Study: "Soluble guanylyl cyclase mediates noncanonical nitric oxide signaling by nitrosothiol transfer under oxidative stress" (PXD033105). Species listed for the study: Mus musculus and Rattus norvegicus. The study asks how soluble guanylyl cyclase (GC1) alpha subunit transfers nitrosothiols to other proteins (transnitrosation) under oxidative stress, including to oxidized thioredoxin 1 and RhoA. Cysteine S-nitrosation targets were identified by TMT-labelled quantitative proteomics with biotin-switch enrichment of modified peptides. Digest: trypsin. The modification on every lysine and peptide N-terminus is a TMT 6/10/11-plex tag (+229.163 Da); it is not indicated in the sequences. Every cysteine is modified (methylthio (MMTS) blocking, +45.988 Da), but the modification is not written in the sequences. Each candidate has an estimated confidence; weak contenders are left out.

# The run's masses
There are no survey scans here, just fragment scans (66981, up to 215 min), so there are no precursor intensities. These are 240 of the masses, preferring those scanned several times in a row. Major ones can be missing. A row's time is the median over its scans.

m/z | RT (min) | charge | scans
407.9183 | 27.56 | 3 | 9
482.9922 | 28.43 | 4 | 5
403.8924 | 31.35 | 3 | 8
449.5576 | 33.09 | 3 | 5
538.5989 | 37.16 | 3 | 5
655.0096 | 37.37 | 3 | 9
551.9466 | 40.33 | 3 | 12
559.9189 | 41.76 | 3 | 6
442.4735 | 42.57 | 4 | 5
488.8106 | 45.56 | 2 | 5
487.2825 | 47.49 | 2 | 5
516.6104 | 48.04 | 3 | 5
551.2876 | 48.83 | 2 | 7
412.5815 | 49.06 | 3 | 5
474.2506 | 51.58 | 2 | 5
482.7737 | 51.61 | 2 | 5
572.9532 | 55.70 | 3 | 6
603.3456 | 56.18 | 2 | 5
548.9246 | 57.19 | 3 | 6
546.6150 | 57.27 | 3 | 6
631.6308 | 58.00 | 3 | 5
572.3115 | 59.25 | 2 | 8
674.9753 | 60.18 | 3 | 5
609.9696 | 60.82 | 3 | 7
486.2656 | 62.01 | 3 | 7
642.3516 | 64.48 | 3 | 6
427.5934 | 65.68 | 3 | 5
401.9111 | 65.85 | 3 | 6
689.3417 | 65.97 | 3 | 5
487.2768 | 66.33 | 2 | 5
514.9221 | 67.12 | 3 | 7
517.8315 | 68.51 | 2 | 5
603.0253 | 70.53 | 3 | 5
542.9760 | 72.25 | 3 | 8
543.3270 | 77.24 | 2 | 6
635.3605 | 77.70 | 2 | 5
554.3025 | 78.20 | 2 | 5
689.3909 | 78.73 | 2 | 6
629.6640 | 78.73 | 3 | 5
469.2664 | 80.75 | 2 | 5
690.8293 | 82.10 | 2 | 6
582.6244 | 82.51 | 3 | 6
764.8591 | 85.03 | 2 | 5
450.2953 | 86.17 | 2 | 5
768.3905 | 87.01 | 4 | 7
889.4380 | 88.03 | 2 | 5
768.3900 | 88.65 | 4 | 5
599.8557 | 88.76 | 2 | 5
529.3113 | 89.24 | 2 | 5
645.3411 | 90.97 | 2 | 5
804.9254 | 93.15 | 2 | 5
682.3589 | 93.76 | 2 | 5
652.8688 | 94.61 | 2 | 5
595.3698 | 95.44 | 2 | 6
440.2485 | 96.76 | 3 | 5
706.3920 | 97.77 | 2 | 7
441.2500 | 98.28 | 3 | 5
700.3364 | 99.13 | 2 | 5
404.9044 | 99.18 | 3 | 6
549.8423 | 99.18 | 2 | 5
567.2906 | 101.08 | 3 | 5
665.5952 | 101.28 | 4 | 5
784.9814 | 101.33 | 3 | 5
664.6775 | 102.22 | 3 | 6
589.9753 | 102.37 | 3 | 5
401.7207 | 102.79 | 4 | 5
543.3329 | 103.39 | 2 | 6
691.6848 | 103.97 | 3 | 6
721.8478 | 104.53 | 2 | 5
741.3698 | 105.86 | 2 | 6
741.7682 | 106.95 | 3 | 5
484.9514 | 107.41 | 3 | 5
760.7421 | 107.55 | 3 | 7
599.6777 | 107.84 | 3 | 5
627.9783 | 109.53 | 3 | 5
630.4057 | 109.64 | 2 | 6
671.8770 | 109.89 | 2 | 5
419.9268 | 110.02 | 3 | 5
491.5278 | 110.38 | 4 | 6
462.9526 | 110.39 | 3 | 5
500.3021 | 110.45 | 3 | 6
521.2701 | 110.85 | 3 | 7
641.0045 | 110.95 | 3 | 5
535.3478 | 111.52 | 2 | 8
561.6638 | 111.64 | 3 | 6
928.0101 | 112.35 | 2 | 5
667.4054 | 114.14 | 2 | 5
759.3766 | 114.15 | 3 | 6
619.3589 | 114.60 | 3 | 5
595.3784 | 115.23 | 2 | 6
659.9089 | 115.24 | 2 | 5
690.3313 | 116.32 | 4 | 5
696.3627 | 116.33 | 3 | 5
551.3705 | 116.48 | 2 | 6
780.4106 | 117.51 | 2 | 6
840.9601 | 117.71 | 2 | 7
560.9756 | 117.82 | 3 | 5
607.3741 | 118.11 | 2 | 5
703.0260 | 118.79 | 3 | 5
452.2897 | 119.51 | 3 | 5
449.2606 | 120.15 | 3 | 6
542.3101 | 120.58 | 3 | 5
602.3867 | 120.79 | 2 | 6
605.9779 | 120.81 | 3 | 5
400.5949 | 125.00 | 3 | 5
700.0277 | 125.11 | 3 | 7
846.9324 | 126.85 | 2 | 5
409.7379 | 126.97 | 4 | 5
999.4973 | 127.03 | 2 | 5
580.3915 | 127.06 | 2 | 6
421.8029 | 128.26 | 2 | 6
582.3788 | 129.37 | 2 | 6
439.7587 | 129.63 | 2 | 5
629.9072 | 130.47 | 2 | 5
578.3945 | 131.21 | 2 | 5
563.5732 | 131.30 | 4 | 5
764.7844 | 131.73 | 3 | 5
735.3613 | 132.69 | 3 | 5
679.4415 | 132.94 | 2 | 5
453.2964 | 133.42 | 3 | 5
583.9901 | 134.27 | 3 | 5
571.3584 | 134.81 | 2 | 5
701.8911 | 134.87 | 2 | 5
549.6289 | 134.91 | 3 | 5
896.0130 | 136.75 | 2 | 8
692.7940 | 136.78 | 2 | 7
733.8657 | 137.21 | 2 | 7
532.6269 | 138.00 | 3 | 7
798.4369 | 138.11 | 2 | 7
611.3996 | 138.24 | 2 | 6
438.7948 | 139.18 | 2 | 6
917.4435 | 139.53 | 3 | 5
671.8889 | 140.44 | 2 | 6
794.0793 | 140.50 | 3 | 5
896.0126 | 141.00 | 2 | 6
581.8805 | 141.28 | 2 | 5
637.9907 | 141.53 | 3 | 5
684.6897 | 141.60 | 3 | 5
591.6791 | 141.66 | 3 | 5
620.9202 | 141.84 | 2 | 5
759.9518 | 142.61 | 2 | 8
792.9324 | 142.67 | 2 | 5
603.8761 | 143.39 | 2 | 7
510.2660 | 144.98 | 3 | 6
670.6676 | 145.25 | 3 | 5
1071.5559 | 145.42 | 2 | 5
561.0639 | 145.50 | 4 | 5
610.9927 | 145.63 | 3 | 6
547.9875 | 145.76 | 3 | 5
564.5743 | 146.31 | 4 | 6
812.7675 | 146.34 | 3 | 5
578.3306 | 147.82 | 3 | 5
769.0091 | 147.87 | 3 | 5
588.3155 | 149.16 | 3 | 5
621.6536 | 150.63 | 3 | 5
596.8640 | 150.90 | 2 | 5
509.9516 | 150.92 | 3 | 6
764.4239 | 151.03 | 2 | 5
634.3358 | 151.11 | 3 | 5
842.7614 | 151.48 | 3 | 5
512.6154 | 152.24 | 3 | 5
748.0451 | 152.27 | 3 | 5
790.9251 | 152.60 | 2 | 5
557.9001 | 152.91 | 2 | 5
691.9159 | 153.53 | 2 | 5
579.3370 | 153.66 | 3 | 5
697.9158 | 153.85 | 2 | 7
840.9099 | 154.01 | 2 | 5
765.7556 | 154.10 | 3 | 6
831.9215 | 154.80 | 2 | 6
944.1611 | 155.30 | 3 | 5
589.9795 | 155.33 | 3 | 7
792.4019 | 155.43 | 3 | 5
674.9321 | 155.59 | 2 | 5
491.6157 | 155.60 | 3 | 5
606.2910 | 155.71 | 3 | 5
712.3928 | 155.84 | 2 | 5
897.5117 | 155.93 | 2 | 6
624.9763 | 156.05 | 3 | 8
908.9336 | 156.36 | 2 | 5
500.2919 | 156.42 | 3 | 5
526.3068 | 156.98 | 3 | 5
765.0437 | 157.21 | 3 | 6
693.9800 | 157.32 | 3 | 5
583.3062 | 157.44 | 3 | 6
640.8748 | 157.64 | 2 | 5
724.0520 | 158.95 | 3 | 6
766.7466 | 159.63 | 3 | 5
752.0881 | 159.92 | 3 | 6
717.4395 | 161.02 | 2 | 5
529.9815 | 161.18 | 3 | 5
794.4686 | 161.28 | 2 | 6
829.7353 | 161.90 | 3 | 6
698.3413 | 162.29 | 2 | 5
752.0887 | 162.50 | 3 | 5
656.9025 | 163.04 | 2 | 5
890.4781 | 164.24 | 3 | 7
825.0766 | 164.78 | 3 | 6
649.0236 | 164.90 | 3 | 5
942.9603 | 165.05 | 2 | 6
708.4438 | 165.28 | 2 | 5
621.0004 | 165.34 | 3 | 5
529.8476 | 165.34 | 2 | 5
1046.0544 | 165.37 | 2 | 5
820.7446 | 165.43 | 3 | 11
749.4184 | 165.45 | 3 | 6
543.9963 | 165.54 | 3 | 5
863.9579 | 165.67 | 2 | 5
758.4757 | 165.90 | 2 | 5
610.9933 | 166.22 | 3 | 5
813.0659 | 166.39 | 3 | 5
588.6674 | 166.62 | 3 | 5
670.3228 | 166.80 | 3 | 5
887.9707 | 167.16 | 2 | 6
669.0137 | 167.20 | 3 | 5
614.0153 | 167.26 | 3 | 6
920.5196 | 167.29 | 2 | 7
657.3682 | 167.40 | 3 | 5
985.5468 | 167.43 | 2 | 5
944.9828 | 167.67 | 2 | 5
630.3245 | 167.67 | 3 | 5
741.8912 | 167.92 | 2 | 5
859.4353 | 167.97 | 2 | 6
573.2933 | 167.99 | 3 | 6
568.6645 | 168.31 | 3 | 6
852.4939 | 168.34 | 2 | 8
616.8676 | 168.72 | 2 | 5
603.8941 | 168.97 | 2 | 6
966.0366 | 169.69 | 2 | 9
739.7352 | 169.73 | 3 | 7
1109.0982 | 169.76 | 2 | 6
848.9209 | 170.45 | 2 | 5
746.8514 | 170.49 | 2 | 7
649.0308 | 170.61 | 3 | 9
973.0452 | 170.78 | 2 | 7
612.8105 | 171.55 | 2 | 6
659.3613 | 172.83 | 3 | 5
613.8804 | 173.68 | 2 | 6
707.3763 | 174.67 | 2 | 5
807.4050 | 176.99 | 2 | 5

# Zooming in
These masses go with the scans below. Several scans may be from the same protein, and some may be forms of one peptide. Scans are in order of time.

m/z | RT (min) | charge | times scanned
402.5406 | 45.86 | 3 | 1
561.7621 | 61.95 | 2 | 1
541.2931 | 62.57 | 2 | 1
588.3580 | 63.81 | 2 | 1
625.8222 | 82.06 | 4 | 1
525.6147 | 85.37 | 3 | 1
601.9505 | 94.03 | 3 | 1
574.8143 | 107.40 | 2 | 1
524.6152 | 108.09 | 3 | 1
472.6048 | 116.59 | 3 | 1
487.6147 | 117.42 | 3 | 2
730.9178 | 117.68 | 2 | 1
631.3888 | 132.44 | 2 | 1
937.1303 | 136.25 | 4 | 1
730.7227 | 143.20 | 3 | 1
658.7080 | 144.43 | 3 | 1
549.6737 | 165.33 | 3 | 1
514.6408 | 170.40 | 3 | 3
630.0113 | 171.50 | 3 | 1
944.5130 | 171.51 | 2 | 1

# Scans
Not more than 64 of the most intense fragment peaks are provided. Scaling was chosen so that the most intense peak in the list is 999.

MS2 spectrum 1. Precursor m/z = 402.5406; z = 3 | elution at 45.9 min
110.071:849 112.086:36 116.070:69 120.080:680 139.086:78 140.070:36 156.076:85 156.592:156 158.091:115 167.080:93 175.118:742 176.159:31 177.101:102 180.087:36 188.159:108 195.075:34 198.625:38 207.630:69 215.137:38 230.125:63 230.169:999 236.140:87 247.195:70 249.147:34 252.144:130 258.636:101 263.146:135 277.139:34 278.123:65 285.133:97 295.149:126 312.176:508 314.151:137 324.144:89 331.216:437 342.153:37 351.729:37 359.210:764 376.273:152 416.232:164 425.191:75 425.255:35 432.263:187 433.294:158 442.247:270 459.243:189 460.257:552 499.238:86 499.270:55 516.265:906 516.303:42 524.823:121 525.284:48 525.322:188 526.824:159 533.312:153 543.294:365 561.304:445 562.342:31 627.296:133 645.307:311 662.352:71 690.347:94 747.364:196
Sequence: ETTEGFHR
Conf.: secure, 99%
Source protein: Di-N-acetylchitobiase (Ctbs, Q01460, Rattus norvegicus)
Ions assigned:
- tag ion, 230.169
- y4, 516.265
- imm H, 110.071
- b1, 359.210
- y1, 175.118
- imm F, 120.080
- b2, 460.257
- y2, 312.176
- b3, 561.304
- a1, 331.216
- b3-H2O, 543.294
- y5, 645.307
- b2-H2O, 442.247
- b5, 747.364
- y3, 459.243
- a2, 432.263
- y2^2, 156.592
- a3, 533.312
- y5-H2O^2, 314.151
- y5-H2O, 627.296
- y2-NH3, 295.149
- y1-NH3, 158.091
- y4^2, 258.636
- internal-FH, 285.133
- b4, 690.347
- y4-NH3, 499.238
- a4, 662.352
- y3^2, 230.125
- internal-GFH, 342.153
- imm R-NH3, 112.086

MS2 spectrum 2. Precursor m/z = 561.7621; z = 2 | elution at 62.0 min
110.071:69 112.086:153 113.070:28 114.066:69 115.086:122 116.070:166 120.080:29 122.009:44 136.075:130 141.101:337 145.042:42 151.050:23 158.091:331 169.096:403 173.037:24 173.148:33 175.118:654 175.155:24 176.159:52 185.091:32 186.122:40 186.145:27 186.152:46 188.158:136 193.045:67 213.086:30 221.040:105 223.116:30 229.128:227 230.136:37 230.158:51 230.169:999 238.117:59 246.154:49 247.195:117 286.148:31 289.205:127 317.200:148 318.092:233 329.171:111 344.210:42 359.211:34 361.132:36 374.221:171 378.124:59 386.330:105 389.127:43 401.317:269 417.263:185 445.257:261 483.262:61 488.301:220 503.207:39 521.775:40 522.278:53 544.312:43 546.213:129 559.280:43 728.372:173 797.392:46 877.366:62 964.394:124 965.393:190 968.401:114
Sequence: SGADPACAR
Conf.: secure, 99%
Source protein: Polyisoprenoid diphosphate/phosphate phosphohydrolase PLPP6 (Plpp6, Q66H88, Rattus norvegicus)
Ions assigned:
- tag ion, 230.169
- y1, 175.118
- y1-NH3, 158.091
- b3, 445.257
- internal-PAC, 318.092
- y2-NH3, 229.128
- a3, 417.263
- b6, 728.372
- b2, 374.221
- imm R-NH3, 112.086
- b1, 317.200
- y5-NH3, 546.213
- a1, 289.205
- b7, 877.366
- y3-NH3, 378.124
- y2, 246.154
- internal-PACA, 389.127

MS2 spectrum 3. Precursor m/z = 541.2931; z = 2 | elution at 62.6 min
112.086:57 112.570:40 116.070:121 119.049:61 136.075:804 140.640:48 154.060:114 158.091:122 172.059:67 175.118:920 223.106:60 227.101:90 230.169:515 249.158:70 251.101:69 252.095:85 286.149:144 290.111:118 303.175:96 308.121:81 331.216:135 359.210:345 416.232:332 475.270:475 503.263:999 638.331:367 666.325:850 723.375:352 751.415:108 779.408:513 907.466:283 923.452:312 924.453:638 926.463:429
Sequence: EGSYIQR
Conf.: secure, 99%
Source protein: General vesicular transport factor p115 (Uso1, P41542, Rattus norvegicus)
Ions assigned:
- b3, 503.263
- y1, 175.118
- b4, 666.325
- imm Y, 136.075
- tag ion, 230.169
- b5, 779.408
- a3, 475.270
- a4, 638.331
- y6, 723.375
- b1, 359.210
- b2, 416.232
- b6, 907.466
- y2-NH3, 286.149
- a1, 331.216
- y1-NH3, 158.091
- internal-GSY-H2O, 290.111
- a5, 751.415
- y2, 303.175
- internal-GSY, 308.121
- internal-SY, 251.101
- internal-SY-CO, 223.106
- imm R-NH3, 112.086

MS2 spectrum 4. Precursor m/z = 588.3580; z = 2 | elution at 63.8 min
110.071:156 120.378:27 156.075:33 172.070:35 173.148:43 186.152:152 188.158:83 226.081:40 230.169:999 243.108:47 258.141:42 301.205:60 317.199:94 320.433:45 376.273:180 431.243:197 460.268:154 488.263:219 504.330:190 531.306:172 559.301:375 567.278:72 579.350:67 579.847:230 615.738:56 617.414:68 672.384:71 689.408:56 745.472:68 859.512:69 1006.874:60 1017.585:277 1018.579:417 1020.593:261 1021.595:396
Sequence: SNGAIQK
Conf.: secure, 99%
Source protein: General vesicular transport factor p115 (Uso1, P41542, Rattus norvegicus)
Ions assigned:
- tag ion, 230.169
- b4, 559.301
- precursor-NH3^2, 579.847
- b3, 488.263
- b2, 431.243
- y2, 504.330
- y1, 376.273
- a4, 531.306
- a3, 460.268
- b1, 317.199
- b5, 672.384
- y6, 859.512
- y3, 617.414
- y5, 745.472
- precursor-H2O^2, 579.350
- internal-NGA, 243.108

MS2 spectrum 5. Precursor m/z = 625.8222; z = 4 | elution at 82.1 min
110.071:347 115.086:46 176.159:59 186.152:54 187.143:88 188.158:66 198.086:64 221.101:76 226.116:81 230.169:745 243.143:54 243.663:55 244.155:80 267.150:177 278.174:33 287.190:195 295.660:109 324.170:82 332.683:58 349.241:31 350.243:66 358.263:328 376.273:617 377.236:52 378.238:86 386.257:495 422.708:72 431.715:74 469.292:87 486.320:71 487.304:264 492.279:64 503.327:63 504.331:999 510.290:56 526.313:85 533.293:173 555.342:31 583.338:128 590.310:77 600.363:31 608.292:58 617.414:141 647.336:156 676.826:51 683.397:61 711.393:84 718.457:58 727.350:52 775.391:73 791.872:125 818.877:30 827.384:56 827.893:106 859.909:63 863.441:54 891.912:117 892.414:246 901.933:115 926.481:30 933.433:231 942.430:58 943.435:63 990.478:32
Sequence: GVM[+15.9949]GGQSAGPQHTEAETIQK
Conf.: secure, 99%
Source protein: General vesicular transport factor p115 (Uso1, P41542, Rattus norvegicus)
Ions assigned:
- y2, 504.331
- tag ion, 230.169
- y1, 376.273
- b2, 386.257
- imm H, 110.071
- a2, 358.263
- y2-NH3, 487.304
- b16^2 13C, 892.414
- b17-H2O^2, 933.433
- b1, 287.190
- b3, 533.293
- b5, 647.336
- y3, 617.414
- b5-CH4SO, 583.338
- b14^2, 791.872
- b16^2, 891.912
- b15^2 13C, 827.893
- b3-CH4SO, 469.292
- b4-CH4SO, 526.313
- b6-CH4SO, 711.393
- internal-PQ, 226.116
- y2-NH3^2, 244.155
- b4, 590.310
- b6, 775.391
- y2-H2O, 486.320
- y4, 718.457
- b17^2, 942.430
- b15^2, 827.384
- y14^2, 863.441
- b13^2, 727.350
- b12^2, 676.826
- b9, 990.478
- b15-NH3^2, 818.877
- b9-CH4SO, 926.481

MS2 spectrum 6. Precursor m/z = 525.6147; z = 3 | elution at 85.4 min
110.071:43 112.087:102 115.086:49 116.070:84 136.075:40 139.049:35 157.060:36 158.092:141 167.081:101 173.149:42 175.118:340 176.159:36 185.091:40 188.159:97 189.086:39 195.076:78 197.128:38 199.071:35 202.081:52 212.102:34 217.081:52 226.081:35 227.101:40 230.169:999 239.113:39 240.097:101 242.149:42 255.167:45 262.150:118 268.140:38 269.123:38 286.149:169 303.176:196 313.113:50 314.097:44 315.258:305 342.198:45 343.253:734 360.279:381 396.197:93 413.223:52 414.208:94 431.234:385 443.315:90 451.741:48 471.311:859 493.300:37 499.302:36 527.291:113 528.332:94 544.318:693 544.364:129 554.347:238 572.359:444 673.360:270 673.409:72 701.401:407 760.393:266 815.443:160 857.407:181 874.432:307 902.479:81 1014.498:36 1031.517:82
Sequence: LQTENSELQQR
Conf.: secure, 99%
Source protein: General vesicular transport factor p115 (Uso1, P41542, Rattus norvegicus)
Ions assigned:
- tag ion, 230.169
- b2, 471.311
- b1, 343.253
- y4, 544.318
- b3, 572.359
- b4, 701.401
- y3, 431.234
- y1, 175.118
- y7, 874.432
- a1, 315.258
- y5, 673.360
- y6, 760.393
- b3-H2O, 554.347
- y2, 303.176
- y7-NH3, 857.407
- y2-NH3, 286.149
- b5, 815.443
- y1-NH3, 158.092
- a3, 544.364
- y4-NH3, 527.291
- imm R-NH3, 112.087
- y3-NH3, 414.208
- a2, 443.315
- b7, 1031.517
- b6, 902.479
- a4, 673.409
- internal-SE, 217.081
- internal-NS, 202.081
- y3-H2O, 413.223
- internal-LQ, 242.149
- internal-SE-CO, 189.086
- b7-NH3, 1014.498
- internal-SE-H2O, 199.071

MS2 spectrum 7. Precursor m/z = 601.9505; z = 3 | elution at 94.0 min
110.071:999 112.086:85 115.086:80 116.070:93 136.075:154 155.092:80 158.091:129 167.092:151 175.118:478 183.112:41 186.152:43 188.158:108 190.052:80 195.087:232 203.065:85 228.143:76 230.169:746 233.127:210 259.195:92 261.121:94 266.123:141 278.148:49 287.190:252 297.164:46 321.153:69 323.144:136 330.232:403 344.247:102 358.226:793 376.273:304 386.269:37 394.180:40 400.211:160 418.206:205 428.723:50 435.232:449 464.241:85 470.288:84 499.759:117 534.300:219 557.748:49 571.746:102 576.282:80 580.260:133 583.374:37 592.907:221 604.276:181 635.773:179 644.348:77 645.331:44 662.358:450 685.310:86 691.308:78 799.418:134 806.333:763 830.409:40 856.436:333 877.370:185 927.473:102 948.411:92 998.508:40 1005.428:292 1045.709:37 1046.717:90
Sequence: GAPCSDAAGHQVPYR
Conf.: secure, 99%
Source protein: Di-N-acetylchitobiase (Ctbs, Q01460, Rattus norvegicus)
Ions assigned:
- imm H, 110.071
- b2, 358.226
- b6, 806.333
- tag ion, 230.169
- y1, 175.118
- y5, 662.358
- y3, 435.232
- a2, 330.232
- y7, 856.436
- b9, 1005.428
- b1, 287.190
- internal-GH, 195.087
- y4, 534.300
- internal-PY-CO, 233.127
- y3-NH3, 418.206
- b7, 877.370
- b4, 604.276
- b11^2, 635.773
- y6^2, 400.211
- imm Y, 136.075
- internal-GH-CO, 167.092
- internal-HQ, 266.123
- internal-GHQ, 323.144
- y6, 799.418
- y1-NH3, 158.091
- y9^2, 499.759
- y8, 927.473
- b10^2, 571.746
- internal-PY, 261.121
- a1, 259.195
- b8, 948.411
- b12^2, 685.310
- internal-SD, 203.065
- y8^2, 464.241
- imm R-NH3, 112.086
- a4, 576.282
- b5, 691.308
- y2-NH3, 321.153
- y7^2, 428.723
- y5-NH3, 645.331
- y9, 998.508
- internal-AGHQ, 394.180

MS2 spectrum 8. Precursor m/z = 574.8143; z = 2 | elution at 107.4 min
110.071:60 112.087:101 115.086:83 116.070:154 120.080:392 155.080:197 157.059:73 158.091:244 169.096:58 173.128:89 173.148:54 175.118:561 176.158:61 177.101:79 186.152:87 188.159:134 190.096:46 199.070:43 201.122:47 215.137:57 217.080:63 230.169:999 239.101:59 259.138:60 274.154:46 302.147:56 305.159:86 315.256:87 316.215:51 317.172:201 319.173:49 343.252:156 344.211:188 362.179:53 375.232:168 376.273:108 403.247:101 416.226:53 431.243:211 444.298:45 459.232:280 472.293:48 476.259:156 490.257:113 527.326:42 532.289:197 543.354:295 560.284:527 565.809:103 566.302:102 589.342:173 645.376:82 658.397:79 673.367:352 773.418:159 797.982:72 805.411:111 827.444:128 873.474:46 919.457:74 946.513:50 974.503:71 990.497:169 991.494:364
Sequence: NSELPGFR
Conf.: secure, 99%
Source protein: Signal transducer and activator of transcription (Stat2, Q5XI26, Rattus norvegicus)
Ions assigned:
- tag ion, 230.169
- y1, 175.118
- b3, 560.284
- imm F, 120.080
- b4, 673.367
- y4-NH3, 459.232
- y1-NH3, 158.091
- b2, 431.243
- a3, 532.289
- internal-PG, 155.080
- b1, 344.211
- y5, 589.342
- y4, 476.259
- b6, 827.444
- y7, 805.411
- precursor-H2O^2, 565.809
- precursor-NH3^2, 566.302
- imm R-NH3, 112.087
- a2, 403.247
- y2-NH3, 305.159
- a4, 645.376
- b7, 974.503
- internal-SE, 217.080
- internal-PGF, 302.147
- y3-NH3, 362.179
- a1, 316.215
- a7, 946.513
- internal-SE-H2O, 199.070

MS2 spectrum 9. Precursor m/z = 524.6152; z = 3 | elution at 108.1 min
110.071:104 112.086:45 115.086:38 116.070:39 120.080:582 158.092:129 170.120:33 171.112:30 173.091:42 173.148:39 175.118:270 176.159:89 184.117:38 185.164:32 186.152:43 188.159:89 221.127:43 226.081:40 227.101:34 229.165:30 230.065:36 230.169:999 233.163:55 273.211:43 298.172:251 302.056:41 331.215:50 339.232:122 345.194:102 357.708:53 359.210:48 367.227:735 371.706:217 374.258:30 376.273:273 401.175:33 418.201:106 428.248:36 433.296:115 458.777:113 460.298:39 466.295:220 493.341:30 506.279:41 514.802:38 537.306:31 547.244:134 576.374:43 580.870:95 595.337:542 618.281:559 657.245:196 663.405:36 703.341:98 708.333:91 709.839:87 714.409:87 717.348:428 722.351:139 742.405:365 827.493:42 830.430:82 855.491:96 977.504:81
Sequence: HVEFLVAENER
Conf.: secure, 99%
Source protein: Nuclear receptor-binding factor 2 (Nrbf2, Q9QYK3, Rattus norvegicus)
Ions assigned:
- tag ion, 230.169
- b1, 367.227
- imm F, 120.080
- y5, 618.281
- b3, 595.337
- y6, 717.348
- b4, 742.405
- y1, 175.118
- b3^2, 298.172
- b2, 466.295
- b4^2, 371.706
- y4, 547.244
- y1-NH3, 158.092
- a1, 339.232
- y3, 418.201
- imm H, 110.071
- b5, 855.491
- a4, 714.409
- y7, 830.430
- y8, 977.504
- imm R-NH3, 112.086
- a5, 827.493
- b1^2, 184.117
- b5^2, 428.248
- y3-NH3, 401.175
- internal-VA, 171.112

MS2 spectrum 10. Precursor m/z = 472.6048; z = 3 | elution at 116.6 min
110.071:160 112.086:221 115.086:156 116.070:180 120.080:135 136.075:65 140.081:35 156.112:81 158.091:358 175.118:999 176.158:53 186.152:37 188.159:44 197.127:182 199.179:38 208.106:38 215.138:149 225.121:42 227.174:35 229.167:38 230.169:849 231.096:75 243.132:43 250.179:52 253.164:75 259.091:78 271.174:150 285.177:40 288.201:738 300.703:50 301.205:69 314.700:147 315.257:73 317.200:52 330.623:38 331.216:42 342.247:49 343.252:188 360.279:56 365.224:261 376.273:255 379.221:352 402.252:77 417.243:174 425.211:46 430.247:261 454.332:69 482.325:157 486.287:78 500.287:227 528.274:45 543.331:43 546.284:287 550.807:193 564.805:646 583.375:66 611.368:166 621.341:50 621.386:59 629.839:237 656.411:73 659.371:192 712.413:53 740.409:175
Sequence: LREEIEELR
Conf.: secure, 99%
Source protein: General vesicular transport factor p115 (Uso1, P41542, Rattus norvegicus)
Ions assigned:
- y1, 175.118
- tag ion, 230.169
- y2, 288.201
- b7^2, 564.805
- y1-NH3, 158.091
- b4^2, 379.221
- y4, 546.284
- b6^2, 500.287
- imm R-NH3, 112.086
- y5, 659.371
- b1, 343.252
- b4-NH3, 740.409
- y3, 417.243
- b3-NH3, 611.368
- b2-NH3, 482.325
- y2-NH3, 271.174
- internal-EI-CO, 215.138
- b3^2, 314.700
- internal-EE, 259.091
- internal-EE-CO, 231.096
- a1, 315.257
- b2^2, 250.179
- b8^2, 621.341
- y4-H2O, 528.274
- internal-EI, 243.132
- internal-EI-H2O, 225.121

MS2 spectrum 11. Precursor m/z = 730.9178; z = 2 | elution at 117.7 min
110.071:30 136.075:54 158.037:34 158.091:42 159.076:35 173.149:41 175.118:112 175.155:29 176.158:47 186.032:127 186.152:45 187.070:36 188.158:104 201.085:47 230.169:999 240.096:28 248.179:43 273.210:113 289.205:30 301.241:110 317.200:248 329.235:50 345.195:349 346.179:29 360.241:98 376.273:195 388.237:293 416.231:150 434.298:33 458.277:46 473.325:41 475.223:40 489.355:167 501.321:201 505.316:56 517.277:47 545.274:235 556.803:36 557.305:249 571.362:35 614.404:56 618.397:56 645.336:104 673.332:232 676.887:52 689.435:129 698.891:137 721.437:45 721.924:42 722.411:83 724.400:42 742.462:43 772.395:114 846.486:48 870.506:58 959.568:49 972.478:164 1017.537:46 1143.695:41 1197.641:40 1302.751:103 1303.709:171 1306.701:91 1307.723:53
Sequence: DAEQVAELK
Conf.: secure, 99%
Source protein: General vesicular transport factor p115 (Uso1, P41542, Rattus norvegicus)
Ions assigned:
- tag ion, 230.169
- b1, 345.195
- a2, 388.237
- a1, 317.200
- b3, 545.274
- b4, 673.332
- y1, 376.273
- y2, 489.355
- b7, 972.478
- b2, 416.231
- y4, 689.435
- b5, 772.395
- a4, 645.336
- y3, 618.397
- a3, 517.277
Apparently also in the isolation window: SAIIQNVEK, 2+, precursor 730.44. Ions: b3 501.321, y2 505.316, b4 614.404, b5 742.462, y5 846.486, y6 959.568

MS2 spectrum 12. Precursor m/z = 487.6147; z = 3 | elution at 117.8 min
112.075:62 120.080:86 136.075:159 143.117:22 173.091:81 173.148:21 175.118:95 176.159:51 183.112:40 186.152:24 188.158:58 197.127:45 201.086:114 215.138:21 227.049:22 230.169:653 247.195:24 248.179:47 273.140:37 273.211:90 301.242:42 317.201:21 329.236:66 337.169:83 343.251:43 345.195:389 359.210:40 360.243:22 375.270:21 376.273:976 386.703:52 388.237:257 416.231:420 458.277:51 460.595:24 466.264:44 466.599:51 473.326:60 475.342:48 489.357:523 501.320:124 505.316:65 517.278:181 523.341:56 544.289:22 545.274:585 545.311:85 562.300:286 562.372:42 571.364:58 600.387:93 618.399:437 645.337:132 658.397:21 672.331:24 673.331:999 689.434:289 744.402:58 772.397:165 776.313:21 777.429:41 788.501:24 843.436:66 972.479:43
Same neutral mass as scan 11, at another charge and at about the same time. Recurring here: scan 11's b3, b4, b5, b7, y1, y2, y3 and y4.
Sequence: DAEQVAELK
Conf.: secure, 99%
Source protein: General vesicular transport factor p115 (Uso1, P41542, Rattus norvegicus)
Ions assigned:
- b4, 673.331
- y1, 376.273
- tag ion, 230.169
- b3, 545.274
- y2, 489.357
- y3, 618.399
- b2, 416.231
- b1, 345.195
- y4, 689.434
- a2, 388.237
- a3, 517.278
- b5, 772.397
- a4, 645.337
- internal-AE, 201.086
- y3-H2O, 600.387
- internal-AE-CO, 173.091
- b6, 843.436
- a5, 744.402
- b7, 972.479
- y5, 788.501
- a1, 317.201

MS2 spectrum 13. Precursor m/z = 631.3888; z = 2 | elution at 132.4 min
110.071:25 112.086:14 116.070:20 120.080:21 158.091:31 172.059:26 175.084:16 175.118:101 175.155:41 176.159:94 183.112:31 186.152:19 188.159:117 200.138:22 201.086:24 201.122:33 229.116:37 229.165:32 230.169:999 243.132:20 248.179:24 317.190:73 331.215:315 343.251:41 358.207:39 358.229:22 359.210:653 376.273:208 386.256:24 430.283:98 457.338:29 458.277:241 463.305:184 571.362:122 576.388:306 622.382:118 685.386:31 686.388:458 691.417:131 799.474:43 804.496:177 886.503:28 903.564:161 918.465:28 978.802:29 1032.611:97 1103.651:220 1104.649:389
Sequence: EVLDISK
Conf.: secure, 99%
Source protein: Signal transducer and activator of transcription (Stat2, Q5XI26, Rattus norvegicus)
Ions assigned:
- tag ion, 230.169
- b1, 359.210
- b4, 686.388
- a1, 331.215
- y3, 576.388
- b2, 458.277
- y1, 376.273
- y2, 463.305
- y5, 804.496
- y6, 903.564
- y4, 691.417
- b3, 571.362
- precursor-H2O^2, 622.382
- a2, 430.283
- b5, 799.474
- internal-LD, 229.116
- internal-IS, 201.122
- internal-IS-H2O, 183.112
- b6, 886.503

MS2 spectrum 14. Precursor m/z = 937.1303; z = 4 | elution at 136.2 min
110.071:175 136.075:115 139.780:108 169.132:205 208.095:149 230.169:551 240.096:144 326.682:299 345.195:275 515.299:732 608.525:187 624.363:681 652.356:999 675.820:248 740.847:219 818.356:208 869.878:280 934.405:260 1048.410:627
Sequence: DLGHPVEEEDESGDQEDDDDELDDGDRDQDI
Conf.: uncertain, 60%
Other contenders: something unlisted (uncertain, 40%)
Source protein: General vesicular transport factor p115 (Uso1, P41542, Rattus norvegicus), if the peptide is right
Ions assigned:
- b4, 652.356
- b3, 515.299
- a4, 624.363
- y9, 1048.410
- tag ion, 230.169
- b4^2, 326.682
- b14^2, 869.878
- b1, 345.195
- b10^2, 675.820
- y7, 818.356
- imm H, 110.071

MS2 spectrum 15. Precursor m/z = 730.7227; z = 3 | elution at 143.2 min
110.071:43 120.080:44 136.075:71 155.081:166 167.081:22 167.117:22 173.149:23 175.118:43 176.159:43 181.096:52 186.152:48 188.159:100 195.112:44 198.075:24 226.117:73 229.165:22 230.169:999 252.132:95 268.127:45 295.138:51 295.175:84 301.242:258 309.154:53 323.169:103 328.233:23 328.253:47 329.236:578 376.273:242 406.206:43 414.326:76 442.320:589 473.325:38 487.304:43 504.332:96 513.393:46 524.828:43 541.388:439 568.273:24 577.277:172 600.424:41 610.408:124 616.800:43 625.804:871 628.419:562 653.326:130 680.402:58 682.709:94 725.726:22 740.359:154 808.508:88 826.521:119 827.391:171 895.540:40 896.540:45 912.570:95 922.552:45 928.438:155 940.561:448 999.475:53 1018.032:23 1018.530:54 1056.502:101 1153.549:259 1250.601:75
Sequence: VLVSPTNPPGATSSCQK
Conf.: secure, 99%
Source protein: General vesicular transport factor p115 (Uso1, P41542, Rattus norvegicus)
Ions assigned:
- tag ion, 230.169
- y10^2, 625.804
- b2, 442.320
- b1, 329.236
- b4, 628.419
- b7, 940.561
- b3, 541.388
- y9, 1153.549
- a1, 301.242
- y1, 376.273
- y9^2, 577.277
- y5, 827.391
- internal-PG, 155.081
- y6, 928.438
- y4, 740.359
- y3, 653.326
- b4-H2O, 610.408
- b6, 826.521
- internal-PPGA, 323.169
- y8, 1056.502
- y2, 504.332
- internal-PPG, 252.132
- a7, 912.570
- b6-H2O, 808.508
- a2, 414.326
- y10, 1250.601
- internal-PGA, 226.117
- internal-NPP, 309.154
- y7, 999.475
- a3, 513.393
- b7-H2O, 922.552
- internal-PP, 195.112
- y2-NH3, 487.304
- y10-H2O^2, 616.800
- a4, 600.424
- y9-H2O^2, 568.273
- internal-PP-CO, 167.117

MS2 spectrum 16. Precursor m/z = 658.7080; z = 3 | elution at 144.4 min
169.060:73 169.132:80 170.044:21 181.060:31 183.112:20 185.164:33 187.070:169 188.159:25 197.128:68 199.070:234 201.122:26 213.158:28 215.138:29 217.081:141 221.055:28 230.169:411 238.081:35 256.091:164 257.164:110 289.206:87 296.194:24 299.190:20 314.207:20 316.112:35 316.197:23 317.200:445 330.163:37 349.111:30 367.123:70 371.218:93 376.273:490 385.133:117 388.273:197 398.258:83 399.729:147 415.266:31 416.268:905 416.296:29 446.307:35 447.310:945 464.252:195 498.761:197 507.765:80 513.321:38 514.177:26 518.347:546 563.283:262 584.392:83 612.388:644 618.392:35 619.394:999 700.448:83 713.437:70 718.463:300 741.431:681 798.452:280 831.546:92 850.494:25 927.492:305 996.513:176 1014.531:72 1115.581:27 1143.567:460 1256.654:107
Sequence: SVPVEGESELVTAAK
Conf.: secure, 99%
Source protein: General vesicular transport factor p115 (Uso1, P41542, Rattus norvegicus)
Ions assigned:
- y4, 619.394
- y2, 447.310
- b2, 416.268
- b5, 741.431
- b4, 612.388
- y3, 518.347
- y1, 376.273
- b9, 1143.567
- b1, 317.200
- tag ion, 230.169
- b7, 927.492
- y5, 718.463
- b6, 798.452
- internal-ES-H2O, 199.070
- a2, 388.273
- b8-H2O, 996.513
- internal-EG, 187.070
- internal-ES, 217.081
- b10, 1256.654
- y6, 831.546
- a1, 289.206
- b2-H2O, 398.258
- y5-H2O, 700.448
- a4, 584.392
- internal-VP-CO, 169.132
- internal-EG-H2O, 169.060
- b8, 1014.531
- a5, 713.437
- internal-VP, 197.128
- b3, 513.321
- internal-SEL, 330.163
- internal-EGE, 316.112
- internal-LV-CO, 185.164
- internal-LV, 213.158
- internal-VT, 201.122
- internal-VPV, 296.194
- internal-VT-H2O, 183.112
- internal-LVT, 314.207

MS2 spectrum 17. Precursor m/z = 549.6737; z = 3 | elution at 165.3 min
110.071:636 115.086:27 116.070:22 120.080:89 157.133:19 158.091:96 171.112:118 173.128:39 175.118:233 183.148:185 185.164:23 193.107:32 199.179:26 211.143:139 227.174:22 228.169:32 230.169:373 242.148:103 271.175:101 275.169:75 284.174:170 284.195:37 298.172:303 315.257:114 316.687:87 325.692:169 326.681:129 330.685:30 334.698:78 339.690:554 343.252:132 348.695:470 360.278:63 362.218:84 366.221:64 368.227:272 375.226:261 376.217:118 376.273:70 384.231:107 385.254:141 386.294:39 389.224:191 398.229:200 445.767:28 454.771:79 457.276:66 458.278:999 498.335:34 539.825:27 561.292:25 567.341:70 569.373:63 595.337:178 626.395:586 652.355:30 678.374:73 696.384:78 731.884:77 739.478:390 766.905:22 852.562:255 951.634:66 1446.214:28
Sequence: IDHTVLLGALPLR
Conf.: secure, 99%
Source protein: Phosphatidylglycerophosphatase and protein-tyrosine phosphatase 1 (Ptpmt1, P0C089, Rattus norvegicus)
Ions assigned:
- b2, 458.278
- imm H, 110.071
- y6, 626.395
- b4-H2O^2, 339.690
- b4^2, 348.695
- y7, 739.478
- tag ion, 230.169
- b3^2, 298.172
- y3-NH3, 368.227
- y8, 852.562
- y1, 175.118
- b5^2, 398.229
- b5-H2O^2, 389.224
- internal-LP-CO, 183.148
- b3, 595.337
- y3, 385.254
- internal-LP, 211.143
- b1, 343.252
- internal-LG, 171.112
- a1, 315.257
- internal-LGA, 242.148
- y2-NH3, 271.175
- y1-NH3, 158.091
- b6^2, 454.771
- b4, 696.384
- b4-H2O, 678.374
- a3, 567.341
- y9, 951.634
- y5, 569.373
- internal-LLG, 284.195
- y4, 498.335
- b6-H2O^2, 445.767
- b8^2, 539.825
- internal-LL-CO, 199.179
- internal-LL, 227.174

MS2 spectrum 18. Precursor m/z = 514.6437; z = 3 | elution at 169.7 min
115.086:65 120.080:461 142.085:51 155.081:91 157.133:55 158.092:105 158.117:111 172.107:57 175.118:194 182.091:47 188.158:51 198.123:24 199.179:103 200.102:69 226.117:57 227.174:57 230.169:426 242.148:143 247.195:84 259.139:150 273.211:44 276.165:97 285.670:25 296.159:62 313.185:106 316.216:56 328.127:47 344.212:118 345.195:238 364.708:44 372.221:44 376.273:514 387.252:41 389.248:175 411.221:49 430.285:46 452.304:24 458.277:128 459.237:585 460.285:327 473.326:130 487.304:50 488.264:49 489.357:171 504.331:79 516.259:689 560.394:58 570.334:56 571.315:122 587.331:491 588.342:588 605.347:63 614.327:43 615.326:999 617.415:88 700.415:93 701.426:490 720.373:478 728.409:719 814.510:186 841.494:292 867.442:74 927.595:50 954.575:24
Sequence: NDGVLLLQALTR
Conf.: secure, 99%
Source protein: General vesicular transport factor p115 (Uso1, P41542, Rattus norvegicus)
Ions assigned:
- b4, 615.326
- b5, 728.409
- b3, 516.259
- y5, 588.342
- b2, 459.237
- a4, 587.331
- y6, 701.426
- tag ion, 230.169
- y4, 460.285
- b6, 841.494
- y1, 175.118
- y7, 814.510
- y3, 389.248
- y2-NH3, 259.139
- internal-LQ, 242.148
- y5-NH3, 571.315
- b1, 344.212
- internal-LQA, 313.185
- y1-NH3, 158.092
- internal-LL-CO, 199.179
- y2, 276.165
- a5, 700.415
- internal-QA, 200.102
- internal-LL, 227.174
- internal-QA-CO, 172.107
- y5-H2O, 570.334
- a1, 316.216
- y8, 927.595
- a3, 488.264
- y3-NH3, 372.221
- y5-H2O^2, 285.670
- b7, 954.575

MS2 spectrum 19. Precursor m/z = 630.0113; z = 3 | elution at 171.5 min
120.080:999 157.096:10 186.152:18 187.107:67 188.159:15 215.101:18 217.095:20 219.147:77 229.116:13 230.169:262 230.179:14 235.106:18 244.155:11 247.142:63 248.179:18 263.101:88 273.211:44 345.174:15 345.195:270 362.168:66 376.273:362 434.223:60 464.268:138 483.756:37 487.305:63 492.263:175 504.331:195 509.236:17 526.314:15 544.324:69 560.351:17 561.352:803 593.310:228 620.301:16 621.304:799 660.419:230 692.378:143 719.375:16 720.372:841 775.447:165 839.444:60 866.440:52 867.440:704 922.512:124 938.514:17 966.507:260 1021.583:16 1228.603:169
Sequence: DFEVFVFDVGQK
Conf.: secure, 99%
Source protein: Di-N-acetylchitobiase (Ctbs, Q01460, Rattus norvegicus)
Ions assigned:
- imm F, 120.080
- b4, 720.372
- y3, 561.352
- b3, 621.304
- b5, 867.440
- y1, 376.273
- b1, 345.195
- tag ion, 230.169
- b6, 966.507
- y4, 660.419
- a3, 593.310
- y2, 504.331
- b2, 492.263
- b8, 1228.603
- y5, 775.447
- a4, 692.378
- a2, 464.268
- y6, 922.512
- internal-FD, 263.101
- internal-VF-CO, 219.147
- y3-NH3, 544.324
- internal-DV-CO, 187.107
- internal-VFD, 362.168
- internal-VF, 247.142
- y2-NH3, 487.305
- a5, 839.444
- internal-FD-CO, 235.106
- internal-DV, 215.101
- internal-FVFD, 509.236
- a6, 938.514
- y7, 1021.583
- internal-EV, 229.116
- y2-NH3^2, 244.155
- internal-VG, 157.096

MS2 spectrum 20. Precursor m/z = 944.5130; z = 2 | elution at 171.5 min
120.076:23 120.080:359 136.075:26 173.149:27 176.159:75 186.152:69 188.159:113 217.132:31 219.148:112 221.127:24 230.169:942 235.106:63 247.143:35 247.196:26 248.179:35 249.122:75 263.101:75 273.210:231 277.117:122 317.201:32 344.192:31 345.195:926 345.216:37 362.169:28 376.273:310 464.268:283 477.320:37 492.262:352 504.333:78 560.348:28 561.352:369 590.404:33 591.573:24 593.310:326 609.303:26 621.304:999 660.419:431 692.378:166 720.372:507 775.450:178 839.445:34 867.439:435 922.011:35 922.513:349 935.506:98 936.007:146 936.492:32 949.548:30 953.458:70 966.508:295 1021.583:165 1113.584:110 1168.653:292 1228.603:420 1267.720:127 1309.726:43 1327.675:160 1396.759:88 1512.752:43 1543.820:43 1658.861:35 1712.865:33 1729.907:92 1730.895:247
Same neutral mass as scan 19, at another charge and at about the same time. Shared peaks include scan 19's b8, y1, y2, y3, y4, y5, y6 and y7.
Sequence: DFEVFVFDVGQK
Conf.: secure, 99%
Source protein: Di-N-acetylchitobiase (Ctbs, Q01460, Rattus norvegicus)
Ions assigned:
- b3, 621.304
- tag ion, 230.169
- b1, 345.195
- b4, 720.372
- b5, 867.439
- y4, 660.419
- b8, 1228.603
- y3, 561.352
- imm F, 120.080
- b2, 492.262
- y6, 922.513
- a3, 593.310
- y1, 376.273
- b6, 966.508
- y8, 1168.653
- a2, 464.268
- y5, 775.450
- a4, 692.378
- y7, 1021.583
- b9, 1327.675
- precursor-NH3^2, 936.007
- y9, 1267.720
- internal-FE, 277.117
- internal-VF-CO, 219.148
- b7, 1113.584
- precursor-H2O^2, 935.506
- y10, 1396.759
- y2, 504.333
- internal-FD, 263.101
- internal-FE-CO, 249.122
- internal-FD-CO, 235.106
- y11, 1543.820
- b11, 1512.752
- internal-VF, 247.143
- a5, 839.445
- a1, 317.201
- internal-VFD, 362.169

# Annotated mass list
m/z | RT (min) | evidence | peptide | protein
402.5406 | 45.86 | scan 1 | ETTEGFHR | Ctbs
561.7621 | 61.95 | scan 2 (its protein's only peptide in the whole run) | SGADPACAR | Plpp6 (rests on one peptide)
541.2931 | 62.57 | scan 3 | EGSYIQR | Uso1
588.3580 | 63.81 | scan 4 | SNGAIQK | Uso1
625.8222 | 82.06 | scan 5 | GVM[+15.9949]GGQSAGPQHTEAETIQK | Uso1
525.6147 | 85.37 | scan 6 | LQTENSELQQR | Uso1
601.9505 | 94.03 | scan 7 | GAPCSDAAGHQVPYR | Ctbs
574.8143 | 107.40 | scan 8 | NSELPGFR | Stat2
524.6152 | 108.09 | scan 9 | HVEFLVAENER | Nrbf2
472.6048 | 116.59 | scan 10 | LREEIEELR | Uso1
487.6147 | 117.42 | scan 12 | DAEQVAELK | Uso1
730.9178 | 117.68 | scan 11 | DAEQVAELK | Uso1
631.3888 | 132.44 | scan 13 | EVLDISK | Stat2
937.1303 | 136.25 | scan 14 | DLGHPVEEEDESGDQEDDDDELDDGDRDQDI (uncertain) | Uso1, if the peptide is right
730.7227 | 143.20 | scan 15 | VLVSPTNPPGATSSCQK | Uso1
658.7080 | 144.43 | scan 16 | SVPVEGESELVTAAK | Uso1
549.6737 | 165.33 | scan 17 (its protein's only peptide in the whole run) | IDHTVLLGALPLR | Ptpmt1 (rests on one peptide)
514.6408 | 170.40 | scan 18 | NDGVLLLQALTR | Uso1
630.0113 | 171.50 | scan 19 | DFEVFVFDVGQK | Ctbs
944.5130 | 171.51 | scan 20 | DFEVFVFDVGQK | Ctbs

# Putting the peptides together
- Scans 1, 7, 19 and 20: 3 peptides of Di-N-acetylchitobiase (Ctbs, Q01460, Rattus norvegicus). These scans cover residues 42-53, 147-154 and 263-277 of its 367 residues.
- Scans 3, 4, 5, 6, 10, 11, 12, 15, 16 and 18: 9 peptides of General vesicular transport factor p115 (Uso1, P41542, Rattus norvegicus). These scans cover residues 6-25, 184-202, 252-258, 289-305, 735-743, 783-791, 811-821 and 828-842 of its 959 residues. Scan 14 may belong here too.
- Scans 8 and 13: 2 peptides of Signal transducer and activator of transcription (Stat2, Q5XI26, Rattus norvegicus). These scans cover residues 212-218 and 367-374 of its 842 residues.